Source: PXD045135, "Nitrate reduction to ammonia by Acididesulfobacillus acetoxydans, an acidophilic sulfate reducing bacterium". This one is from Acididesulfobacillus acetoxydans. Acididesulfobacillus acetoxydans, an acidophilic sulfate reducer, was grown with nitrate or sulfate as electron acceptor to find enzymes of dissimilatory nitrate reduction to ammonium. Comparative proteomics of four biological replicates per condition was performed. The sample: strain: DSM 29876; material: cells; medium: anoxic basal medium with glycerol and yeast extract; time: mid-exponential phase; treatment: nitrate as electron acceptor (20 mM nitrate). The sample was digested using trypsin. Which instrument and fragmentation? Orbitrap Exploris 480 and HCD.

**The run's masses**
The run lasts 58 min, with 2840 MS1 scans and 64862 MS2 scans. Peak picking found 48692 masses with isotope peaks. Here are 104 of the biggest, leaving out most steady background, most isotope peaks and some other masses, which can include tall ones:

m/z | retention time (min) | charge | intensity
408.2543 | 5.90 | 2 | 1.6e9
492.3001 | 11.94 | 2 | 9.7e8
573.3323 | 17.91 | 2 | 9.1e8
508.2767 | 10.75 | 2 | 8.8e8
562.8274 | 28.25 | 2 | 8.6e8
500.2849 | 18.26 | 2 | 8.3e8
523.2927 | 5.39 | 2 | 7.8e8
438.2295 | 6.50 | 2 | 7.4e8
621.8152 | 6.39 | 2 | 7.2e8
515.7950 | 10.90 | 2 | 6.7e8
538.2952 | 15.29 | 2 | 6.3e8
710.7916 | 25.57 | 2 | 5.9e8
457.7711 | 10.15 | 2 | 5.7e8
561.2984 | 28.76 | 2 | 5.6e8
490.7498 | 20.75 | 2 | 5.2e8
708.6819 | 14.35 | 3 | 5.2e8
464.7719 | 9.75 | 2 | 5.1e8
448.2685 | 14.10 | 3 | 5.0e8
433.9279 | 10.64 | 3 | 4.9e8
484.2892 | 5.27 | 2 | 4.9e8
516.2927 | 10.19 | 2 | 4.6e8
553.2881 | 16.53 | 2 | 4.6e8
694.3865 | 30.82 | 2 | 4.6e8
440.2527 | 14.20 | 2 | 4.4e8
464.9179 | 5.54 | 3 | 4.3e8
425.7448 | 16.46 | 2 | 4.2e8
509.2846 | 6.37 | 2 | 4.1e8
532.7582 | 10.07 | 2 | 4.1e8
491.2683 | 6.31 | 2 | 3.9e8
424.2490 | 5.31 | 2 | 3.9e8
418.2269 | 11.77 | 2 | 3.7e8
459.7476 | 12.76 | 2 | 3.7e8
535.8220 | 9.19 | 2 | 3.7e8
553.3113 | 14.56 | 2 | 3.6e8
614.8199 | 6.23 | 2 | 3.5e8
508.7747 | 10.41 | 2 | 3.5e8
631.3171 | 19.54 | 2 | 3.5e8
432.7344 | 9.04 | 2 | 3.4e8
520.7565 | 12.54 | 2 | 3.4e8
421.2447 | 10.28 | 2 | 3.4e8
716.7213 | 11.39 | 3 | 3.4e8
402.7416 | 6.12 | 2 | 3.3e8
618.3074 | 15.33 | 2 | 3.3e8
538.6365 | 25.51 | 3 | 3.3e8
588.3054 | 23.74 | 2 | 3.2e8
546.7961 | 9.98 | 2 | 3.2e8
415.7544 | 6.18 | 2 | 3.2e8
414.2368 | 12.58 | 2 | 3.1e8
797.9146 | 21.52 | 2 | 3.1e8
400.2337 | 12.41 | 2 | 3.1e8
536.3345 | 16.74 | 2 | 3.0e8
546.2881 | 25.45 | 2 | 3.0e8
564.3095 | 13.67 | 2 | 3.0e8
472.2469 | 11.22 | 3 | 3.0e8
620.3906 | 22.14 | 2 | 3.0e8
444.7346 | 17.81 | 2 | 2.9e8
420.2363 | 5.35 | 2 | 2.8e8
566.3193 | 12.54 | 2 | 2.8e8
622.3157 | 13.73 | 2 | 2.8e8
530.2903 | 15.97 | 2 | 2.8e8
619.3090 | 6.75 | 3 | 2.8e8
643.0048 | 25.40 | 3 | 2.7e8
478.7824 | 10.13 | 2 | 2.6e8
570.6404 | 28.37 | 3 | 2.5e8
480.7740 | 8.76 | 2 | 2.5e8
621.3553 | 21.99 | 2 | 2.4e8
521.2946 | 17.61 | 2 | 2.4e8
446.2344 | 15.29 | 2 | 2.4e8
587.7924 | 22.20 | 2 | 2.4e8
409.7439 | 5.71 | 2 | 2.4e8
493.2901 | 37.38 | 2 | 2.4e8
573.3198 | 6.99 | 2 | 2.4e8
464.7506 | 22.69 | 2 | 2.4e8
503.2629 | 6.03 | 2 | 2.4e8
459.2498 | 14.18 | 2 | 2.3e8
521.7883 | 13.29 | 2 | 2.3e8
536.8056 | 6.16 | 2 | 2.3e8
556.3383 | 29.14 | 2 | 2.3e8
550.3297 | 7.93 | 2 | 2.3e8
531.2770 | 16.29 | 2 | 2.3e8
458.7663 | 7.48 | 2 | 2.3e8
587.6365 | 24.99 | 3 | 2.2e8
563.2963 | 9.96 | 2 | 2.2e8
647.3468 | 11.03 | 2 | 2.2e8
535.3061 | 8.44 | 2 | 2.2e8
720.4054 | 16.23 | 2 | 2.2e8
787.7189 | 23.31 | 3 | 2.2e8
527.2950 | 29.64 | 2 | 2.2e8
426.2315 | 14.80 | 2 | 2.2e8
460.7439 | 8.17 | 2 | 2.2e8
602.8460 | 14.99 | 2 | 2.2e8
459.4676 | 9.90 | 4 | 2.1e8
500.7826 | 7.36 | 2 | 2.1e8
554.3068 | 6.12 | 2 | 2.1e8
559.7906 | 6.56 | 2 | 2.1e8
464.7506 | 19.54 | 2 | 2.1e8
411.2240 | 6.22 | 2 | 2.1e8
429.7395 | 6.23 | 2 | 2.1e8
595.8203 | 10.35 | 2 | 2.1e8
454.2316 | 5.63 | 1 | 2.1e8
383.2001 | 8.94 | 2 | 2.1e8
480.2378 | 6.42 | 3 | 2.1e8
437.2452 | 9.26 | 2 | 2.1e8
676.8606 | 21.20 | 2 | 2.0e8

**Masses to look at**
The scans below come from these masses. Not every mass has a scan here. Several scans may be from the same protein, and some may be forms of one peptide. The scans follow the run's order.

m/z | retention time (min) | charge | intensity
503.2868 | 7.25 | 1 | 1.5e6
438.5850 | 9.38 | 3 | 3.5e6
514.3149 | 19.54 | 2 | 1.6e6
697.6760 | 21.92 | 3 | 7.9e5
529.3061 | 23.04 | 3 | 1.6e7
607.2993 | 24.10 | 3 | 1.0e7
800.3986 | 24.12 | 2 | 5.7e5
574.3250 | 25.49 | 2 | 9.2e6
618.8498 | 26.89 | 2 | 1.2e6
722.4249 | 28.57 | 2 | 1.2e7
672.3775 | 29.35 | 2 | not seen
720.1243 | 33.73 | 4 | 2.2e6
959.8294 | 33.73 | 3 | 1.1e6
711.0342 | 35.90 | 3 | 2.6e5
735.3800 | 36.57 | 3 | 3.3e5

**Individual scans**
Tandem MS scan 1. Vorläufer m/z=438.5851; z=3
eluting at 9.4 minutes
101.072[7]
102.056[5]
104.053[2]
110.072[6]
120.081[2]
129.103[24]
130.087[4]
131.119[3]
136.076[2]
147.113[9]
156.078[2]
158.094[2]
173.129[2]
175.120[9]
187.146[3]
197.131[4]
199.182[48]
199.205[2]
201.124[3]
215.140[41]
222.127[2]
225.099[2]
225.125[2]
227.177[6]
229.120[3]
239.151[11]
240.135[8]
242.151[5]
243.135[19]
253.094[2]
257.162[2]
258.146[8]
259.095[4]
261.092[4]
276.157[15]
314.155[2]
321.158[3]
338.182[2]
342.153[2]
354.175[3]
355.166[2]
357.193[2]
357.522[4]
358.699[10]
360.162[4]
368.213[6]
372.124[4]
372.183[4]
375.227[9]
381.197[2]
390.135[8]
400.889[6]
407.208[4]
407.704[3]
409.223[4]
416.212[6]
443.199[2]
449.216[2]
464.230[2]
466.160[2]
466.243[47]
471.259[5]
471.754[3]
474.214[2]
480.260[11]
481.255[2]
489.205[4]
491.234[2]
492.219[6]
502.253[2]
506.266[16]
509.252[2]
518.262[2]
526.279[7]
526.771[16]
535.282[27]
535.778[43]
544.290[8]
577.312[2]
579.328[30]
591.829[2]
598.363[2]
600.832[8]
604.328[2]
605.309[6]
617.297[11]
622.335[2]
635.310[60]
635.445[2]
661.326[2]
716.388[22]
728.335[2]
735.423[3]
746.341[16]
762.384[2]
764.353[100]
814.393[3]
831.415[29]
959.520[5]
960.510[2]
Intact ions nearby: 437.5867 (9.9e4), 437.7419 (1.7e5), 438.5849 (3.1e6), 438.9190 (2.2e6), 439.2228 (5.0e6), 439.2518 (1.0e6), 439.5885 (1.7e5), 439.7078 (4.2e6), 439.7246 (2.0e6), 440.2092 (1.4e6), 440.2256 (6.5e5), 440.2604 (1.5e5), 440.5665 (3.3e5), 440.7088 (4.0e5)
Ions assigned: 175.12 (y1 +R), 338.18 (y2 +Y), 409.22 (y3 +A), 466.24 (y4 +G), 579.33 (y5 +L), 716.39 (y6 +H), 358.70 (y6^2), 831.42 (y7 +N(deam)), 416.21 (y7^2), 959.52 (y8 +K), 480.26 (y8^2), 544.29 (y9^2 +Q), 600.83 (y10^2 +I), 400.89 (y10^3), 227.18 (b2 +LI), 598.36 (b5 +QKN(deam)), 735.42 (b6 +H), 368.21 (b6^2), 158.09 (y1-17), 321.16 (y2-17), 449.22 (y4-17), 814.39 (y7-17), 407.70 (y7-17^2), 471.75 (y8-17^2), 535.78 (y9-17^2), 199.18 (a2), 242.15 (int(LGA)), 509.25 (int(QKN(deam)H)), 101.07 (immonium Q), 110.07 (immonium H), 136.08 (immonium Y)
Plausible peptides:
  LIQKN(deam)HLGAYR	secure, 99%

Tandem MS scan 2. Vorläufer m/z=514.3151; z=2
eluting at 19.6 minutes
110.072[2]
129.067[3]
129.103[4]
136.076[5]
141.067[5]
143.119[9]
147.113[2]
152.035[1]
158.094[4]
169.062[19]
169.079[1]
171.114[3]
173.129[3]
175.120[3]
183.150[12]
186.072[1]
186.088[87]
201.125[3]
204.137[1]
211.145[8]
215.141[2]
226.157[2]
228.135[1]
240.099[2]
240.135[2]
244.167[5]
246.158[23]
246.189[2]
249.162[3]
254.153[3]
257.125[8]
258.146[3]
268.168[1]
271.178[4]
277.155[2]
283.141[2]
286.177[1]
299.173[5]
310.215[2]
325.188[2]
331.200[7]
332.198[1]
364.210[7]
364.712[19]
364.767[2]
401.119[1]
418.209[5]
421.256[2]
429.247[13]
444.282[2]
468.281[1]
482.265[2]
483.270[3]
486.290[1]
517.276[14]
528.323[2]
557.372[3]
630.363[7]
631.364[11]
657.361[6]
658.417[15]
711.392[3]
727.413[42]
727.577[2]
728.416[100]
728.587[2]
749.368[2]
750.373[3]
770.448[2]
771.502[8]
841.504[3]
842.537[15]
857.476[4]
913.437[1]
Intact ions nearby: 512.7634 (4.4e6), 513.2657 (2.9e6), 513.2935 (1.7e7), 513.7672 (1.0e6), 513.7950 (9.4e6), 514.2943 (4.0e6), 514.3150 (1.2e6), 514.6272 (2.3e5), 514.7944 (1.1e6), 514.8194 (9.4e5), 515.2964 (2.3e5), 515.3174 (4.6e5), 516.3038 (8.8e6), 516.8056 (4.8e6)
Ions assigned: 147.11 (y1 +K), 244.17 (y2 +P), 331.20 (y3 +S), 444.28 (y4 +I), 557.37 (y5 +L), 658.42 (y6 +T), 771.50 (y7 +I), 842.54 (y8 +A), 186.09 (b2 +GQ), 257.13 (b3 +A), 129.10 (y1-18), 226.16 (y2-18), 169.06 (b2-17), 240.10 (b3-17), 158.09 (a2), 268.17 (int(AIT-18)), 286.18 (int(AIT))
Plausible peptides:
  GQAITLISPK	secure, 99%
Probably co-isolated: ANIPIVGDAR, charge 2, m/z 513.29; its peaks: 175.12 (y1), 246.16 (y2), 299.17 (b3), 418.21 (y4), 517.28 (y5), 630.36 (y6), 727.41 (y7)

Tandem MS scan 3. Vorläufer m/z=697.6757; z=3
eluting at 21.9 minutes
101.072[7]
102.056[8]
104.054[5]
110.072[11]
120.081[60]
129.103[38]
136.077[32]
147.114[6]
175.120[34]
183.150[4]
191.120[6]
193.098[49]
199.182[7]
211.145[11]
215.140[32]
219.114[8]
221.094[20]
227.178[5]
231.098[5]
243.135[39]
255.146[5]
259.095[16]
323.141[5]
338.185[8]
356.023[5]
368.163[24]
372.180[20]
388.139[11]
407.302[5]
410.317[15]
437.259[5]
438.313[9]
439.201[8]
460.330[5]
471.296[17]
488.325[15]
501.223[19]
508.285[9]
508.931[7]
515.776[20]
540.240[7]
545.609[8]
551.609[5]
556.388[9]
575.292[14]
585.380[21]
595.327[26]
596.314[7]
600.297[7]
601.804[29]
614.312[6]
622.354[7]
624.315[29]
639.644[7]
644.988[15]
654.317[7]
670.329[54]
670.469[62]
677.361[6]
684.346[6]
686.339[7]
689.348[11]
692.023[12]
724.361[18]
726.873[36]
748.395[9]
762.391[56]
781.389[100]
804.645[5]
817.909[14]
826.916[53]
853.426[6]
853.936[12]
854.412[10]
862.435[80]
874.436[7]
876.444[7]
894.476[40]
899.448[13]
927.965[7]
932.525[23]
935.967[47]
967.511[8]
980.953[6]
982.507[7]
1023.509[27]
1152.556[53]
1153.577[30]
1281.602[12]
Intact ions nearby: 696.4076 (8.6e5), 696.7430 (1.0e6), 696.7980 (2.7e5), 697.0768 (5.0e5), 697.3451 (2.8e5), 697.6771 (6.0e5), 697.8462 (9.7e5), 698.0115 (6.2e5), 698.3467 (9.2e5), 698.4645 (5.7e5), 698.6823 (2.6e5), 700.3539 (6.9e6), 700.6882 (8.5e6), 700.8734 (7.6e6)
Ions assigned: 175.12 (y1 +R), 515.78 (y8^2), 601.80 (y10^2 +GD), 670.33 (y11^2 +H), 726.87 (y12^2 +L), 762.39 (y13^2 +A), 826.92 (y14^2 +E), 862.44 (y15^2 +A), 575.29 (y15^3), 935.97 (y16^2 +F), 624.32 (y16^3), 221.09 (b2 +GY), 368.16 (b3 +F), 439.20 (b4 +A), 899.45 (y7-18), 817.91 (y14-18^2), 853.43 (y15-18^2), 193.10 (a2), 101.07 (immonium Q), 102.06 (immonium E), 110.07 (immonium H), 120.08 (immonium F), 136.08 (immonium Y)
Plausible peptides:
  GYFAEALHGDLSQQQRDR	secure, 99%
Probably co-isolated: IEEELGESAVYR, charge 2, m/z 697.85; its peaks: 243.14 (b2), 338.19 (y2), 372.18 (b3), 501.22 (b4), 595.33 (y5), 614.31 (b5), 781.39 (y7), 894.48 (y8), 1152.56 (y10), 1281.60 (y11)

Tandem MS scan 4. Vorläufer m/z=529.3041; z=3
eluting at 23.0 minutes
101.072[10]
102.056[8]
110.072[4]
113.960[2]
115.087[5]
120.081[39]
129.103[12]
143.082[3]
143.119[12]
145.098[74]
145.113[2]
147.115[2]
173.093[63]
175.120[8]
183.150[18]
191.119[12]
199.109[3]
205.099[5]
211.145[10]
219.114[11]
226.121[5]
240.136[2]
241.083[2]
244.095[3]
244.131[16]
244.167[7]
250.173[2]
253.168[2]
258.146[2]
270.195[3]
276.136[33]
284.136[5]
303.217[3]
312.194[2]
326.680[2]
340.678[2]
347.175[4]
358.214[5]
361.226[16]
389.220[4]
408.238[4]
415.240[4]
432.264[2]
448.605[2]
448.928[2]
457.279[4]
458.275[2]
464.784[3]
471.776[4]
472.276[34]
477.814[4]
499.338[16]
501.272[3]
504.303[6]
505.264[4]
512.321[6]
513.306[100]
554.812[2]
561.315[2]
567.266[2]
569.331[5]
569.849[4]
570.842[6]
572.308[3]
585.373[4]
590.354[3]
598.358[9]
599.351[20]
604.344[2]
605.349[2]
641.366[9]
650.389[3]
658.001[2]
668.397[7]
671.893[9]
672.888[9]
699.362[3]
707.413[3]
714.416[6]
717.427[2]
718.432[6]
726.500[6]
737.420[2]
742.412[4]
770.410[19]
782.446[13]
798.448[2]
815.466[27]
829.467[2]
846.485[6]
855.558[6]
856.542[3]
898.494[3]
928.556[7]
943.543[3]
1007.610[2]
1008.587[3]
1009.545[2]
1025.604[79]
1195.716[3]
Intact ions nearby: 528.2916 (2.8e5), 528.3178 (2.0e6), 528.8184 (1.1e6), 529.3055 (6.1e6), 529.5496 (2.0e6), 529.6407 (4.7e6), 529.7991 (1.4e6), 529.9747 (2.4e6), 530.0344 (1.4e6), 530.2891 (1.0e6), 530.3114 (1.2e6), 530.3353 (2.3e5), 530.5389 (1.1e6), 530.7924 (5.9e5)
Ions assigned: 147.12 (y1 +K), 244.17 (y2 +P), 358.21 (y3 +N), 457.28 (y4 +V), 585.37 (y5 +K), 714.42 (y6 +E), 815.47 (y7 +T), 408.24 (y7^2), 928.56 (y8 +I), 464.78 (y8^2), 1025.60 (y9 +P), 513.31 (y9^2), 569.85 (y10^2 +I), 1195.72 (y11 +G), 598.36 (y11^2), 671.89 (y12^2 +F), 707.41 (y13^2 +A), 173.09 (b2 +TA), 244.13 (b3 +A), 129.10 (y1-18), 798.45 (y7-17), 1008.59 (y9-17), 504.30 (y9-18^2), 226.12 (b3-18), 145.10 (a2), 115.09 (int(AA-28)), 143.08 (int(AA)), 183.15 (int(IP-28)), 191.12 (int(AF-28)), 205.10 (int(FG)), 211.15 (int(IP)), 219.11 (int(AF)), 240.14 (int(EK-18)), 258.15 (int(EK)), 276.14 (int(AFG)), 312.19 (int(PIT)), 347.18 (int(AAFG)), 389.22 (int(AFGI)), 415.24 (int(FGIP)), 472.28 (int(ITEK)), 569.33 (int(PITEK)), 668.40 (int(PITEKV)), 102.06 (immonium E), 120.08 (immonium F)
Plausible peptides:
  TAAFGIPITEKVNPK	secure, 99%
Probably co-isolated: LRLEEEFGGEVEKVPVKR, charge 4, m/z 529.30; its peaks: 175.12 (y1), 270.20 (b2), 303.22 (y2), 499.34 (y4), 512.32 (b4), 641.37 (b5), 726.50 (y6), 770.41 (b6)

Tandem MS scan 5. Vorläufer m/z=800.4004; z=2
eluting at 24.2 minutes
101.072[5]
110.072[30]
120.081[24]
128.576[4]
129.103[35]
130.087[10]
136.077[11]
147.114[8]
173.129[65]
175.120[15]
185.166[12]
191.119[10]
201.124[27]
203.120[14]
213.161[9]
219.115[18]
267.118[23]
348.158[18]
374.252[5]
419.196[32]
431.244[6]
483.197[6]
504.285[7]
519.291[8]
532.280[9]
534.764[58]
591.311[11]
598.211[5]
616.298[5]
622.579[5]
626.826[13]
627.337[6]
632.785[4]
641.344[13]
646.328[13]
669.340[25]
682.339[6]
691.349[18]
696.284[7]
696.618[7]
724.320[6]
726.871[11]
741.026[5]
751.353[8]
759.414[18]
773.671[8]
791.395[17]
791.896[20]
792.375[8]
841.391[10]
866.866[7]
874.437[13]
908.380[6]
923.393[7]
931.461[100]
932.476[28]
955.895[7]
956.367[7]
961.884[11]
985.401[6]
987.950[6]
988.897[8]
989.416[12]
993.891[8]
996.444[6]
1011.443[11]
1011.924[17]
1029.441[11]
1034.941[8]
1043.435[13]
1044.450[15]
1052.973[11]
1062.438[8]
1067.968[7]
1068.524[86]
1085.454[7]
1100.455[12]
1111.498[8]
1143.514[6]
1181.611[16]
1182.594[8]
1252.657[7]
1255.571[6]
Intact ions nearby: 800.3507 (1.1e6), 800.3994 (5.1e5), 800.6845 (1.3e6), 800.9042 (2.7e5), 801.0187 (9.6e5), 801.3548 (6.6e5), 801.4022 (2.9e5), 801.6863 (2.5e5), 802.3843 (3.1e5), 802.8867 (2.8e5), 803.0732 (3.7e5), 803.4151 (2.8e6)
Ions assigned: 175.12 (y1 +R), 431.24 (y3 +QQ), 646.33 (y5 +SQ), 759.41 (y6 +L), 874.44 (y7 +D), 931.46 (y8 +G), 1068.52 (y9 +H), 534.76 (y9^2), 1181.61 (y10 +L), 591.31 (y10^2), 1252.66 (y11 +A), 626.83 (y11^2), 691.35 (y12^2 +E), 726.87 (y13^2 +A), 219.12 (b2 +FA), 348.16 (b3 +E), 419.20 (b4 +A), 532.28 (b5 +L), 669.34 (b6 +H), 841.39 (b8 +GD), 682.34 (y12-18^2), 191.12 (a2), 504.29 (a5), 641.34 (a6), 791.40 (parent-18^2), 791.90 (parent-17^2), 173.13 (int(LS-28)), 201.12 (int(LS)), 101.07 (immonium Q), 110.07 (immonium H), 120.08 (immonium F)
Plausible peptides:
  FAEALHGDLSQQQR	secure, 99%

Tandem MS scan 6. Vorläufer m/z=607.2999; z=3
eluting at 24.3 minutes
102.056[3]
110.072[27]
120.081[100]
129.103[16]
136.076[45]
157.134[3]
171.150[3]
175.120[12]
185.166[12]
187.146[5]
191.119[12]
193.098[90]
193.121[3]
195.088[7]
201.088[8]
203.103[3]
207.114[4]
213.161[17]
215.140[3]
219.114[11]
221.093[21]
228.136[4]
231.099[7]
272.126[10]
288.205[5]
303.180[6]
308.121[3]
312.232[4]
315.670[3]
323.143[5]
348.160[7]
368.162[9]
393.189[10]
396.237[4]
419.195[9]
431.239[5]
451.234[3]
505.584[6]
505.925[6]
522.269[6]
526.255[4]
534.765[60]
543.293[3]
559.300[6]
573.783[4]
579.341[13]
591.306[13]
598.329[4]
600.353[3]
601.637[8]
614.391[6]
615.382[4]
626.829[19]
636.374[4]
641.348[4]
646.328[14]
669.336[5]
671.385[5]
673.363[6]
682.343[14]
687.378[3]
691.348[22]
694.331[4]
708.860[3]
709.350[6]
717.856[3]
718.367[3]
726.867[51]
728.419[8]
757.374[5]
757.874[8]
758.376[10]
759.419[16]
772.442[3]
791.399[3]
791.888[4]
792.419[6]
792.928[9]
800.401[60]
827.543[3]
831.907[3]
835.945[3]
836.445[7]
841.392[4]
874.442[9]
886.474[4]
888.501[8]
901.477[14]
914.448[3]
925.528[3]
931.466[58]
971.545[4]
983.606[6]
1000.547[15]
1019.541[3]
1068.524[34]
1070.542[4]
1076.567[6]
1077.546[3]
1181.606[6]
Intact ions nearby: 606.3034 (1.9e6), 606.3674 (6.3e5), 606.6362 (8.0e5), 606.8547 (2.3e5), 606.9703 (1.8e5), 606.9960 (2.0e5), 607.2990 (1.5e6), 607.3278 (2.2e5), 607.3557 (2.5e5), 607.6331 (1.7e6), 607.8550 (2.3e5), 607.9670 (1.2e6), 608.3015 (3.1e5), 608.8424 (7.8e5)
Against scan 5, this peptide measures about 220.09 Da heavier. The two peak together, so the shorter may have broken off the longer in the ion source. Recurring here: that scan's y8, y9, y9^2, y10, y10^2, y11^2, y12^2 and y13^2.
Ions assigned: 175.12 (y1 +R), 303.18 (y2 +Q), 431.24 (y3 +Q), 559.30 (y4 +Q), 646.33 (y5 +S), 759.42 (y6 +L), 874.44 (y7 +D), 931.47 (y8 +G), 1068.52 (y9 +H), 534.77 (y9^2), 1181.61 (y10 +L), 591.31 (y10^2), 626.83 (y11^2 +A), 691.35 (y12^2 +E), 726.87 (y13^2 +A), 800.40 (y14^2 +F), 221.09 (b2 +GY), 368.16 (b3 +F), 914.45 (y8-17), 526.26 (y9-17^2), 682.34 (y12-18^2), 717.86 (y13-18^2), 791.40 (y14-18^2), 791.89 (y14-17^2), 193.10 (a2), 191.12 (int(FA-28)), 195.09 (int(HG)), 201.09 (int(AE)), 219.11 (int(FA)), 272.13 (int(AEA)), 348.16 (int(FAE)), 419.20 (int(FAEA)), 451.23 (int(EALH)), 102.06 (immonium E), 110.07 (immonium H), 120.08 (immonium F), 136.08 (immonium Y)
Plausible peptides:
  GYFAEALHGDLSQQQR	secure, 99%
Probably co-isolated: VLVVDDQLGVR, charge 2, m/z 606.85; its peaks: 213.16 (b2), 312.23 (b3), 687.38 (y6), 901.48 (y8), 1000.55 (y9)

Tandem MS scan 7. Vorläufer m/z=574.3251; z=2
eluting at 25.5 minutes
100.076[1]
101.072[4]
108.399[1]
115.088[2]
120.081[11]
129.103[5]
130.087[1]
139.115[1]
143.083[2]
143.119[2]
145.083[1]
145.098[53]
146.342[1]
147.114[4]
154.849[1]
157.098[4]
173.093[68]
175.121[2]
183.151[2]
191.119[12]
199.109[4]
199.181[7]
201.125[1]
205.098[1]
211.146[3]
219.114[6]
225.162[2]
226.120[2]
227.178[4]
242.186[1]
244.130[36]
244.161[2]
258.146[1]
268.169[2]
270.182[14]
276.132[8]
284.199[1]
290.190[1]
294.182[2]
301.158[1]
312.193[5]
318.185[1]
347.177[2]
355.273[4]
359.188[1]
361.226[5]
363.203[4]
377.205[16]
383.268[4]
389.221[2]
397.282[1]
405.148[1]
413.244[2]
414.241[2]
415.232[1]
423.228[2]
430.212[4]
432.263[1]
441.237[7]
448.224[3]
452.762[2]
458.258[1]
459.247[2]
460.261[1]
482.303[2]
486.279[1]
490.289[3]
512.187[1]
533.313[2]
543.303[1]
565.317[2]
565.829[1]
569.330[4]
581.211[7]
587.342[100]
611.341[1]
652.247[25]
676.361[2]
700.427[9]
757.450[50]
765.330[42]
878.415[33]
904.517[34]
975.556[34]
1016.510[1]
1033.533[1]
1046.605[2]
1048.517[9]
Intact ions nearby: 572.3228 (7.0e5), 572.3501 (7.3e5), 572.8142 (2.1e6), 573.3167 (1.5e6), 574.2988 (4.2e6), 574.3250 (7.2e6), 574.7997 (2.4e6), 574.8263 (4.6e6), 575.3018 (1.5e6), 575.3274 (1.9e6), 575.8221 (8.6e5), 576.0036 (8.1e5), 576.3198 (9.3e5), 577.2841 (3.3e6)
Against scan 4, this peptide measures about 438.25 Da lighter. The peaks in common include scan 4's b2, b3 and y1. Shifted by that mass, divided by the ion's charge: that scan's y7 to 377.21 (y3 here), y8 to 490.29 (y4 here), y9 to 587.34 (y5 here), y11 to 757.45 (y7 here), y12^2 to 452.76 (y8^2 here).
Ions assigned: 147.11 (y1 +K), 377.21 (y3 +TE), 490.29 (y4 +I), 587.34 (y5 +P), 700.43 (y6 +I), 757.45 (y7 +G), 904.52 (y8 +F), 452.76 (y8^2), 975.56 (y9 +A), 173.09 (b2 +TA), 244.13 (b3 +A), 448.22 (b5 +FG), 129.10 (y1-18), 130.09 (y1-17), 258.15 (y2-18), 569.33 (y5-18), 226.12 (b3-18), 430.21 (b5-18), 145.10 (a2), 565.32 (parent-18^2), 115.09 (int(AA-28)), 143.08 (int(AA)), 183.15 (int(IP-28)), 191.12 (int(AF-28)), 205.10 (int(FG)), 211.15 (int(IP)), 219.11 (int(AF)), 268.17 (int(GIP)), 294.18 (int(PIT-18)), 312.19 (int(PIT)), 318.19 (int(FGI)), 389.22 (int(AFGI)), 441.24 (int(PITE)), 120.08 (immonium F)
Plausible peptides:
  TAAFGIPITEK	secure, 99%

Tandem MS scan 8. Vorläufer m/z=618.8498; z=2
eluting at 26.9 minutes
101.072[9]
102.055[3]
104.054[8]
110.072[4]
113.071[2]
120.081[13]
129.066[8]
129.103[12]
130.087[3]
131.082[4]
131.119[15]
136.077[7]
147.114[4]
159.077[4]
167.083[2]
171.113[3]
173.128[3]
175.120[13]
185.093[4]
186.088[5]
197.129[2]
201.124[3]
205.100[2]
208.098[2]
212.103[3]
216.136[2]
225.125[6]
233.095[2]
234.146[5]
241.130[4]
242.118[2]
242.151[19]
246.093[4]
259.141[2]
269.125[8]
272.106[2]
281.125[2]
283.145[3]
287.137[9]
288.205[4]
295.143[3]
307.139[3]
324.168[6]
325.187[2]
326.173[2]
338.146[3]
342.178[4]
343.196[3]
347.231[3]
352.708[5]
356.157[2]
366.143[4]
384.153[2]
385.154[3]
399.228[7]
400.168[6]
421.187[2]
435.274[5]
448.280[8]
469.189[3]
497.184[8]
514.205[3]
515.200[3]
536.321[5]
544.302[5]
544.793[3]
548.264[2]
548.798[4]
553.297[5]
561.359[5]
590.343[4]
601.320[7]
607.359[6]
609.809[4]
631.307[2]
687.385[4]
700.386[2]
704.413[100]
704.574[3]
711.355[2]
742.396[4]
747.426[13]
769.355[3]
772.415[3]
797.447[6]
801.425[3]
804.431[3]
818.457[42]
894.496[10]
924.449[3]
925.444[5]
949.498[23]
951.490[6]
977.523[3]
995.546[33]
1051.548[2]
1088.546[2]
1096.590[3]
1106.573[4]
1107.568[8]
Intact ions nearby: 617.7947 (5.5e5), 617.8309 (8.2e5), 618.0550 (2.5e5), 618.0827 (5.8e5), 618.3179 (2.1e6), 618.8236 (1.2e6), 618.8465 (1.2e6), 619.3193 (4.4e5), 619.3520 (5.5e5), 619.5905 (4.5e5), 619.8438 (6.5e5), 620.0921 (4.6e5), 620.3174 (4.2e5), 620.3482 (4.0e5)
Ions assigned: 147.11 (y1 +K), 234.15 (y2 +S), 347.23 (y3 +L), 448.28 (y4 +T), 561.36 (y5 +I), 747.43 (y7 +GE), 894.50 (y8 +F), 995.55 (y9 +T), 242.15 (b2 +LQ), 343.20 (b3 +T), 129.10 (y1-18), 130.09 (y1-17), 216.14 (y2-18), 977.52 (y9-18), 1106.57 (y10-17), 553.30 (y10-18^2), 225.13 (b2-17), 325.19 (b3-18), 326.17 (b3-17), 101.07 (immonium Q), 102.06 (immonium E), 120.08 (immonium F)
Plausible peptides:
  LQTFGEITLSK	secure, 99%
Probably co-isolated: GAGTMNPATFLR, charge 2, m/z 618.32; its peaks: 129.07 (b2), 175.12 (y1), 186.09 (b3), 287.14 (b4), 288.21 (y2), 435.27 (y3), 536.32 (y4), 607.36 (y5), 704.41 (y6), 818.46 (y7), 949.50 (y8), 1107.57 (y10)

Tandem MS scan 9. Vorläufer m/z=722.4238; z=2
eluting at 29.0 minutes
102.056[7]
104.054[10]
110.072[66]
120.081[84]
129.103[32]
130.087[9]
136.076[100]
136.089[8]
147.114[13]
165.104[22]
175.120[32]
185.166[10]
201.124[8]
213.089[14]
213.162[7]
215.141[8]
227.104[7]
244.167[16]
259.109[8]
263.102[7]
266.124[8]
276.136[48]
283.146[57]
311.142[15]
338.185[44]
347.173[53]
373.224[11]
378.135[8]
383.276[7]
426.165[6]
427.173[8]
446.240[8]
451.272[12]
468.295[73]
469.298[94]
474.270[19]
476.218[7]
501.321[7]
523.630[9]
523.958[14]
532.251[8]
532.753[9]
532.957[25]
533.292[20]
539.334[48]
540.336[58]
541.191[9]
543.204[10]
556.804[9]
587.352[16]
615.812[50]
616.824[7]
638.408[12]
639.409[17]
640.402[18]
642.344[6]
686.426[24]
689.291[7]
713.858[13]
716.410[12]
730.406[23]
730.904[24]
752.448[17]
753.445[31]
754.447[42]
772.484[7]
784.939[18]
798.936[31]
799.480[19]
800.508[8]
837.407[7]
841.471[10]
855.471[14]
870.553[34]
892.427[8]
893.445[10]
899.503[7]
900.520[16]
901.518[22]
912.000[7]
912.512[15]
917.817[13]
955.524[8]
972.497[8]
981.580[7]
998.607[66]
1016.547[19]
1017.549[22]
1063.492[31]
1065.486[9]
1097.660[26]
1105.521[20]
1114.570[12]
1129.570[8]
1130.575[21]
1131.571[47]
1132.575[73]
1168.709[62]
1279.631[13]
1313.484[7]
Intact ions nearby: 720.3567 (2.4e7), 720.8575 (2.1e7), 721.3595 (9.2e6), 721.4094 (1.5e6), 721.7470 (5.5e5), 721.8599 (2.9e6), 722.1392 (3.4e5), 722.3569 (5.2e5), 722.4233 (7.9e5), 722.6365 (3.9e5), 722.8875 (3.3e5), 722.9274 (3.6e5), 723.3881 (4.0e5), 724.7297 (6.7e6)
Ions assigned: 175.12 (y1 +R), 373.22 (y3 +PT), 474.27 (y4 +T), 587.35 (y5 +L), 686.43 (y6 +V), 870.55 (y8 +AL), 998.61 (y9 +Q), 1097.66 (y10 +V), 1168.71 (y11 +A), 276.14 (b2 +FQ), 347.17 (b3 +A), 446.24 (b4 +V), 981.58 (y9-17), 540.34 (y10-18^2), 259.11 (b2-17), 120.08 (immonium F)
Plausible peptides:
  FQAVQALVLTPTR	secure, 99%

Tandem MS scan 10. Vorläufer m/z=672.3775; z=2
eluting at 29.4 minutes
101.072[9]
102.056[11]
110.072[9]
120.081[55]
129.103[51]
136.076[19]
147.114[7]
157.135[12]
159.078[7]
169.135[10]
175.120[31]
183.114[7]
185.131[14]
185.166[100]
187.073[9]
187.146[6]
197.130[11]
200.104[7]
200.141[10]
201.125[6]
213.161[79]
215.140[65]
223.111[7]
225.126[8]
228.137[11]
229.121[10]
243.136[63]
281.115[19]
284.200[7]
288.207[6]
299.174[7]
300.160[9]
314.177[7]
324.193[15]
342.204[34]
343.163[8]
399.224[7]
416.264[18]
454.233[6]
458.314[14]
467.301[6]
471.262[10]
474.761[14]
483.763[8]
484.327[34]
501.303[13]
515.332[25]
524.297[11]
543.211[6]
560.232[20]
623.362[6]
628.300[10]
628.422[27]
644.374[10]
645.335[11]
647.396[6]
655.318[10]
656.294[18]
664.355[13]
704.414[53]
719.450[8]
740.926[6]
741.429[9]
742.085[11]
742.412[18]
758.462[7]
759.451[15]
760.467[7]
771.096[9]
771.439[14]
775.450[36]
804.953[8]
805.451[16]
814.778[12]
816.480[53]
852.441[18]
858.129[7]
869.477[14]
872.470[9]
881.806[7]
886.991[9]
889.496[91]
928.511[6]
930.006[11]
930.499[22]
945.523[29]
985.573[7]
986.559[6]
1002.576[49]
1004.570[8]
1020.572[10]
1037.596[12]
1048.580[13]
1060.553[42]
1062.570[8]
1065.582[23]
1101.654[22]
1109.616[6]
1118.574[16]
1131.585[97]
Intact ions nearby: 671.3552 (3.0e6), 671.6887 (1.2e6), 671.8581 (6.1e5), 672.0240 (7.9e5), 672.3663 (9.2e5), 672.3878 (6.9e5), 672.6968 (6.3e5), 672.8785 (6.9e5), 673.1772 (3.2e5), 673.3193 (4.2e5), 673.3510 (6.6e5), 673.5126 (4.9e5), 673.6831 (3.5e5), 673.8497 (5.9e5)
Ions assigned: 175.12 (y1 +R), 288.21 (y2 +L), 416.26 (y3 +Q), 515.33 (y4 +V), 628.42 (y5 +L), 759.45 (y6 +M), 816.48 (y7 +G), 945.52 (y8 +E), 1060.55 (y9 +D), 1131.59 (y10 +A), 213.16 (b2 +VL), 284.20 (b3 +A), 399.22 (b4 +D), 185.17 (a2), 101.07 (immonium Q), 102.06 (immonium E)
Plausible peptides:
  VLADEGMLVQLR	secure, 99%
Probably co-isolated: EIVLNAGYPLVR, charge 2, m/z 672.39; its peaks: 243.14 (b2), 342.20 (b3), 484.33 (y4), 704.41 (y6), 775.45 (y7), 889.50 (y8), 1002.58 (y9), 1101.65 (y10)

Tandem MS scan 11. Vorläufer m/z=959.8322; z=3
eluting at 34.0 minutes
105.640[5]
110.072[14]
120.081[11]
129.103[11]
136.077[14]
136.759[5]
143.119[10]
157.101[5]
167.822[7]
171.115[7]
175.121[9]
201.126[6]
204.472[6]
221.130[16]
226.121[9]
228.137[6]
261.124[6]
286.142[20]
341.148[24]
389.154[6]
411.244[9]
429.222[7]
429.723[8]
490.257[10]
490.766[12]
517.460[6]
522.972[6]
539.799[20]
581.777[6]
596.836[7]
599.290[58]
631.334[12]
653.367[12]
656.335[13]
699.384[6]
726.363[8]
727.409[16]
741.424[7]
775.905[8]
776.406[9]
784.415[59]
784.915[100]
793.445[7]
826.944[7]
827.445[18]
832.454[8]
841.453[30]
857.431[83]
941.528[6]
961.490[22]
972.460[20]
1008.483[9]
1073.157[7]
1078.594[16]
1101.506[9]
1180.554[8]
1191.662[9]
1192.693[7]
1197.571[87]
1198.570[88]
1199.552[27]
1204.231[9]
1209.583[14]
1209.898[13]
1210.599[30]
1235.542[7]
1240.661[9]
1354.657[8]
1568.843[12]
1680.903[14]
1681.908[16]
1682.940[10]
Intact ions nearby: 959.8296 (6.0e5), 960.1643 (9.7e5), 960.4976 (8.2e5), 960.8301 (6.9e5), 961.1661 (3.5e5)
Ions assigned: 175.12 (y1 +R), 411.24 (y3 +VH), 631.33 (y5 +GY), 857.43 (y7 +PE), 429.22 (y7^2), 972.46 (y8 +D), 1197.57 (y10 +PQ), 599.29 (y10^2), 171.12 (b2 +GL), 286.14 (b3 +D), 741.42 (b7), 1078.59 (b10 +THV), 539.80 (b10^2), 653.37 (b12^2 +IN), 784.42 (b14^2 +FD), 1680.90 (b15 +I), 1180.55 (y10-17), 775.91 (b14-17^2), 832.45 (b15-17^2), 143.12 (a2), 201.13 (int(VT)), 226.12 (int(PQ)), 228.14 (int(IN)), 341.15 (int(PQD)), 110.07 (immonium H), 120.08 (immonium F), 136.08 (immonium Y), 429.72 (y7^2 13C), 776.41 (b14-17^2 13C), 784.92 (b14^2 13C), 1198.57 (y10 13C), 1681.91 (b15 13C)
Plausible peptides:
  GLDIDKVTHVINFDIPQDPEGYVHR	secure, 99%

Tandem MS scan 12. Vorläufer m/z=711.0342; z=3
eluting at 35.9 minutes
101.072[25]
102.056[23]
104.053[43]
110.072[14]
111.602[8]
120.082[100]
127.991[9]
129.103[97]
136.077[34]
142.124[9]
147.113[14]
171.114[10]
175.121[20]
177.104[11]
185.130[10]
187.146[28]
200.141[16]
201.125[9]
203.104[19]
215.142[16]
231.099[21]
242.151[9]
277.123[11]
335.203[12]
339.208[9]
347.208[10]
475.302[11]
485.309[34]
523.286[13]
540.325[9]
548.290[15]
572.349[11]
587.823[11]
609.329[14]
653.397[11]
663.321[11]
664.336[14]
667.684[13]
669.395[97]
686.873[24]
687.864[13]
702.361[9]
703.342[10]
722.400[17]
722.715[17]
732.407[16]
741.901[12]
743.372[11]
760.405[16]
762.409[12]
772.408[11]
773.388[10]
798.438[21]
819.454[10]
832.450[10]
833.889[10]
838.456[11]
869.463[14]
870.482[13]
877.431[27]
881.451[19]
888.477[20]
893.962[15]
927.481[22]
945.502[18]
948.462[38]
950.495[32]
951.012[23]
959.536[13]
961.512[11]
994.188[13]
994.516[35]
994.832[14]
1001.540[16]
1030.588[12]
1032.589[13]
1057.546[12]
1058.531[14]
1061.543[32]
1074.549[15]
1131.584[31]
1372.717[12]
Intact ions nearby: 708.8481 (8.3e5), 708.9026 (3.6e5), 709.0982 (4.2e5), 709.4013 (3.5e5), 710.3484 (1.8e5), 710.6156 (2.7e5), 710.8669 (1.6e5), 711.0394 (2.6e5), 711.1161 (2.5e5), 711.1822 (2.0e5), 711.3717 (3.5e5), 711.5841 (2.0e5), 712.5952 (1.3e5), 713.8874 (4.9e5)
Ions assigned: 147.11 (y1 +K), 485.31 (y4 +PIQ), 572.35 (y5 +S), 669.40 (y6 +P), 335.20 (y6^2), 798.44 (y7 +E), 927.48 (y8 +E), 1074.55 (y9 +F), 1131.58 (y10 +G), 540.33 (b5), 653.40 (b6 +L), 869.46 (b8 +SE), 1057.55 (b10 +MG), 129.10 (y1-18), 523.29 (b5-17), 101.07 (a1), 200.14 (a2), 102.06 (immonium E), 104.05 (immonium M), 120.08 (immonium F)
Plausible peptides:
  QVLQALSEMGFEEPSPIQK	secure, 99%

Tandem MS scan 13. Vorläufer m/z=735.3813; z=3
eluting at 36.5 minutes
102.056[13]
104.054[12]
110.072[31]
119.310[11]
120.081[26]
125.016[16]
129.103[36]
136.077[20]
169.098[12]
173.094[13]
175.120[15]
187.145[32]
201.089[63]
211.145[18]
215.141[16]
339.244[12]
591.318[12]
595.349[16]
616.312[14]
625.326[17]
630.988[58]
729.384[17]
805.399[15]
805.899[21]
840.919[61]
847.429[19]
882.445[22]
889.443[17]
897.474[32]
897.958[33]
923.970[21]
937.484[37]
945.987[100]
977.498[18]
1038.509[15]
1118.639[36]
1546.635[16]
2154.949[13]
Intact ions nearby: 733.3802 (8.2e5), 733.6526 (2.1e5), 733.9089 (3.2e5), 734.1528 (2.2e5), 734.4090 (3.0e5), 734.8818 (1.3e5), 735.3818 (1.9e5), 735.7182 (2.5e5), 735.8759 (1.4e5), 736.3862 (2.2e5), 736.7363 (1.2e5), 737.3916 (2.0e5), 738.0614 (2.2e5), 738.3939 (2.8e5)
Ions assigned: 591.32 (y6), 847.43 (y9 +GQA), 805.40 (y16^2), 840.92 (y17^2 +A), 897.47 (y18^2 +L), 945.99 (y19^2 +P), 201.09 (b2 +EA), 595.35 (b6), 129.10 (y1-18), 937.48 (y19-17^2), 102.06 (a1), 173.09 (a2), 729.38 (parent-18^3), 211.15 (int(LP)), 805.90 (y16^2 13C)
Plausible peptides:
  EALPLALNGVDLIGQAQTGTGK and a calcium ion in place of two protons (+37.947 Da), position not fixed by the fragments	uncertain, 40%

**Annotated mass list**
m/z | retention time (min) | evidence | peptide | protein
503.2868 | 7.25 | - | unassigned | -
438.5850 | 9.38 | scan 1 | LIQKN(deam)HLGAYR | ATP-dependent RNA helicase CshA (A0A8S0Y3W4)
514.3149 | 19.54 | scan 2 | GQAITLISPK | ATP-dependent RNA helicase CshA (A0A8S0Y3W4)
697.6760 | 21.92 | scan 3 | GYFAEALHGDLSQQQRDR | ATP-dependent RNA helicase CshA (A0A8S0Y3W4)
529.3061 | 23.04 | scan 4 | TAAFGIPITEKVNPK | ATP-dependent RNA helicase CshA (A0A8S0Y3W4)
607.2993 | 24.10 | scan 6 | GYFAEALHGDLSQQQR | ATP-dependent RNA helicase CshA (A0A8S0Y3W4)
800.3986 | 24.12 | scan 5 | FAEALHGDLSQQQR | ATP-dependent RNA helicase CshA (A0A8S0Y3W4)
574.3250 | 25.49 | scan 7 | TAAFGIPITEK | ATP-dependent RNA helicase CshA (A0A8S0Y3W4)
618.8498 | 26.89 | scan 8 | LQTFGEITLSK | ATP-dependent RNA helicase CshA (A0A8S0Y3W4)
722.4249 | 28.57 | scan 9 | FQAVQALVLTPTR | ATP-dependent RNA helicase CshA (A0A8S0Y3W4)
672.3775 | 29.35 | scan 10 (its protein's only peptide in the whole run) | VLADEGMLVQLR | Glutamate decarboxylase (A0A8S0X001) (rests on one peptide)
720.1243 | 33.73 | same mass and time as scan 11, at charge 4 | GLDIDKVTHVINFDIPQDPEGYVHR | ATP-dependent RNA helicase CshA (A0A8S0Y3W4)
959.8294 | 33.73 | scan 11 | GLDIDKVTHVINFDIPQDPEGYVHR | ATP-dependent RNA helicase CshA (A0A8S0Y3W4)
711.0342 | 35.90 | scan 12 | QVLQALSEMGFEEPSPIQK | ATP-dependent RNA helicase CshA (A0A8S0Y3W4)
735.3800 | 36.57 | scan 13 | EALPLALNGVDLIGQAQTGTGK plus a calcium ion in place of two protons (+37.947 Da), site not determined (only a guess) | ATP-dependent RNA helicase CshA (A0A8S0Y3W4), if the peptide is right

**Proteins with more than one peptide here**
- Scans 1, 2, 3, 4, 5, 6, 7, 8, 9, 11 and 12: 11 peptides of ATP-dependent RNA helicase CshA (DEACI_0370, A0A8S0Y3W4). These scans cover residues 6-35, 58-85, 270-287, 309-333, 344-353 and 395-405 of its 531 residues. Scan 13 may belong here too.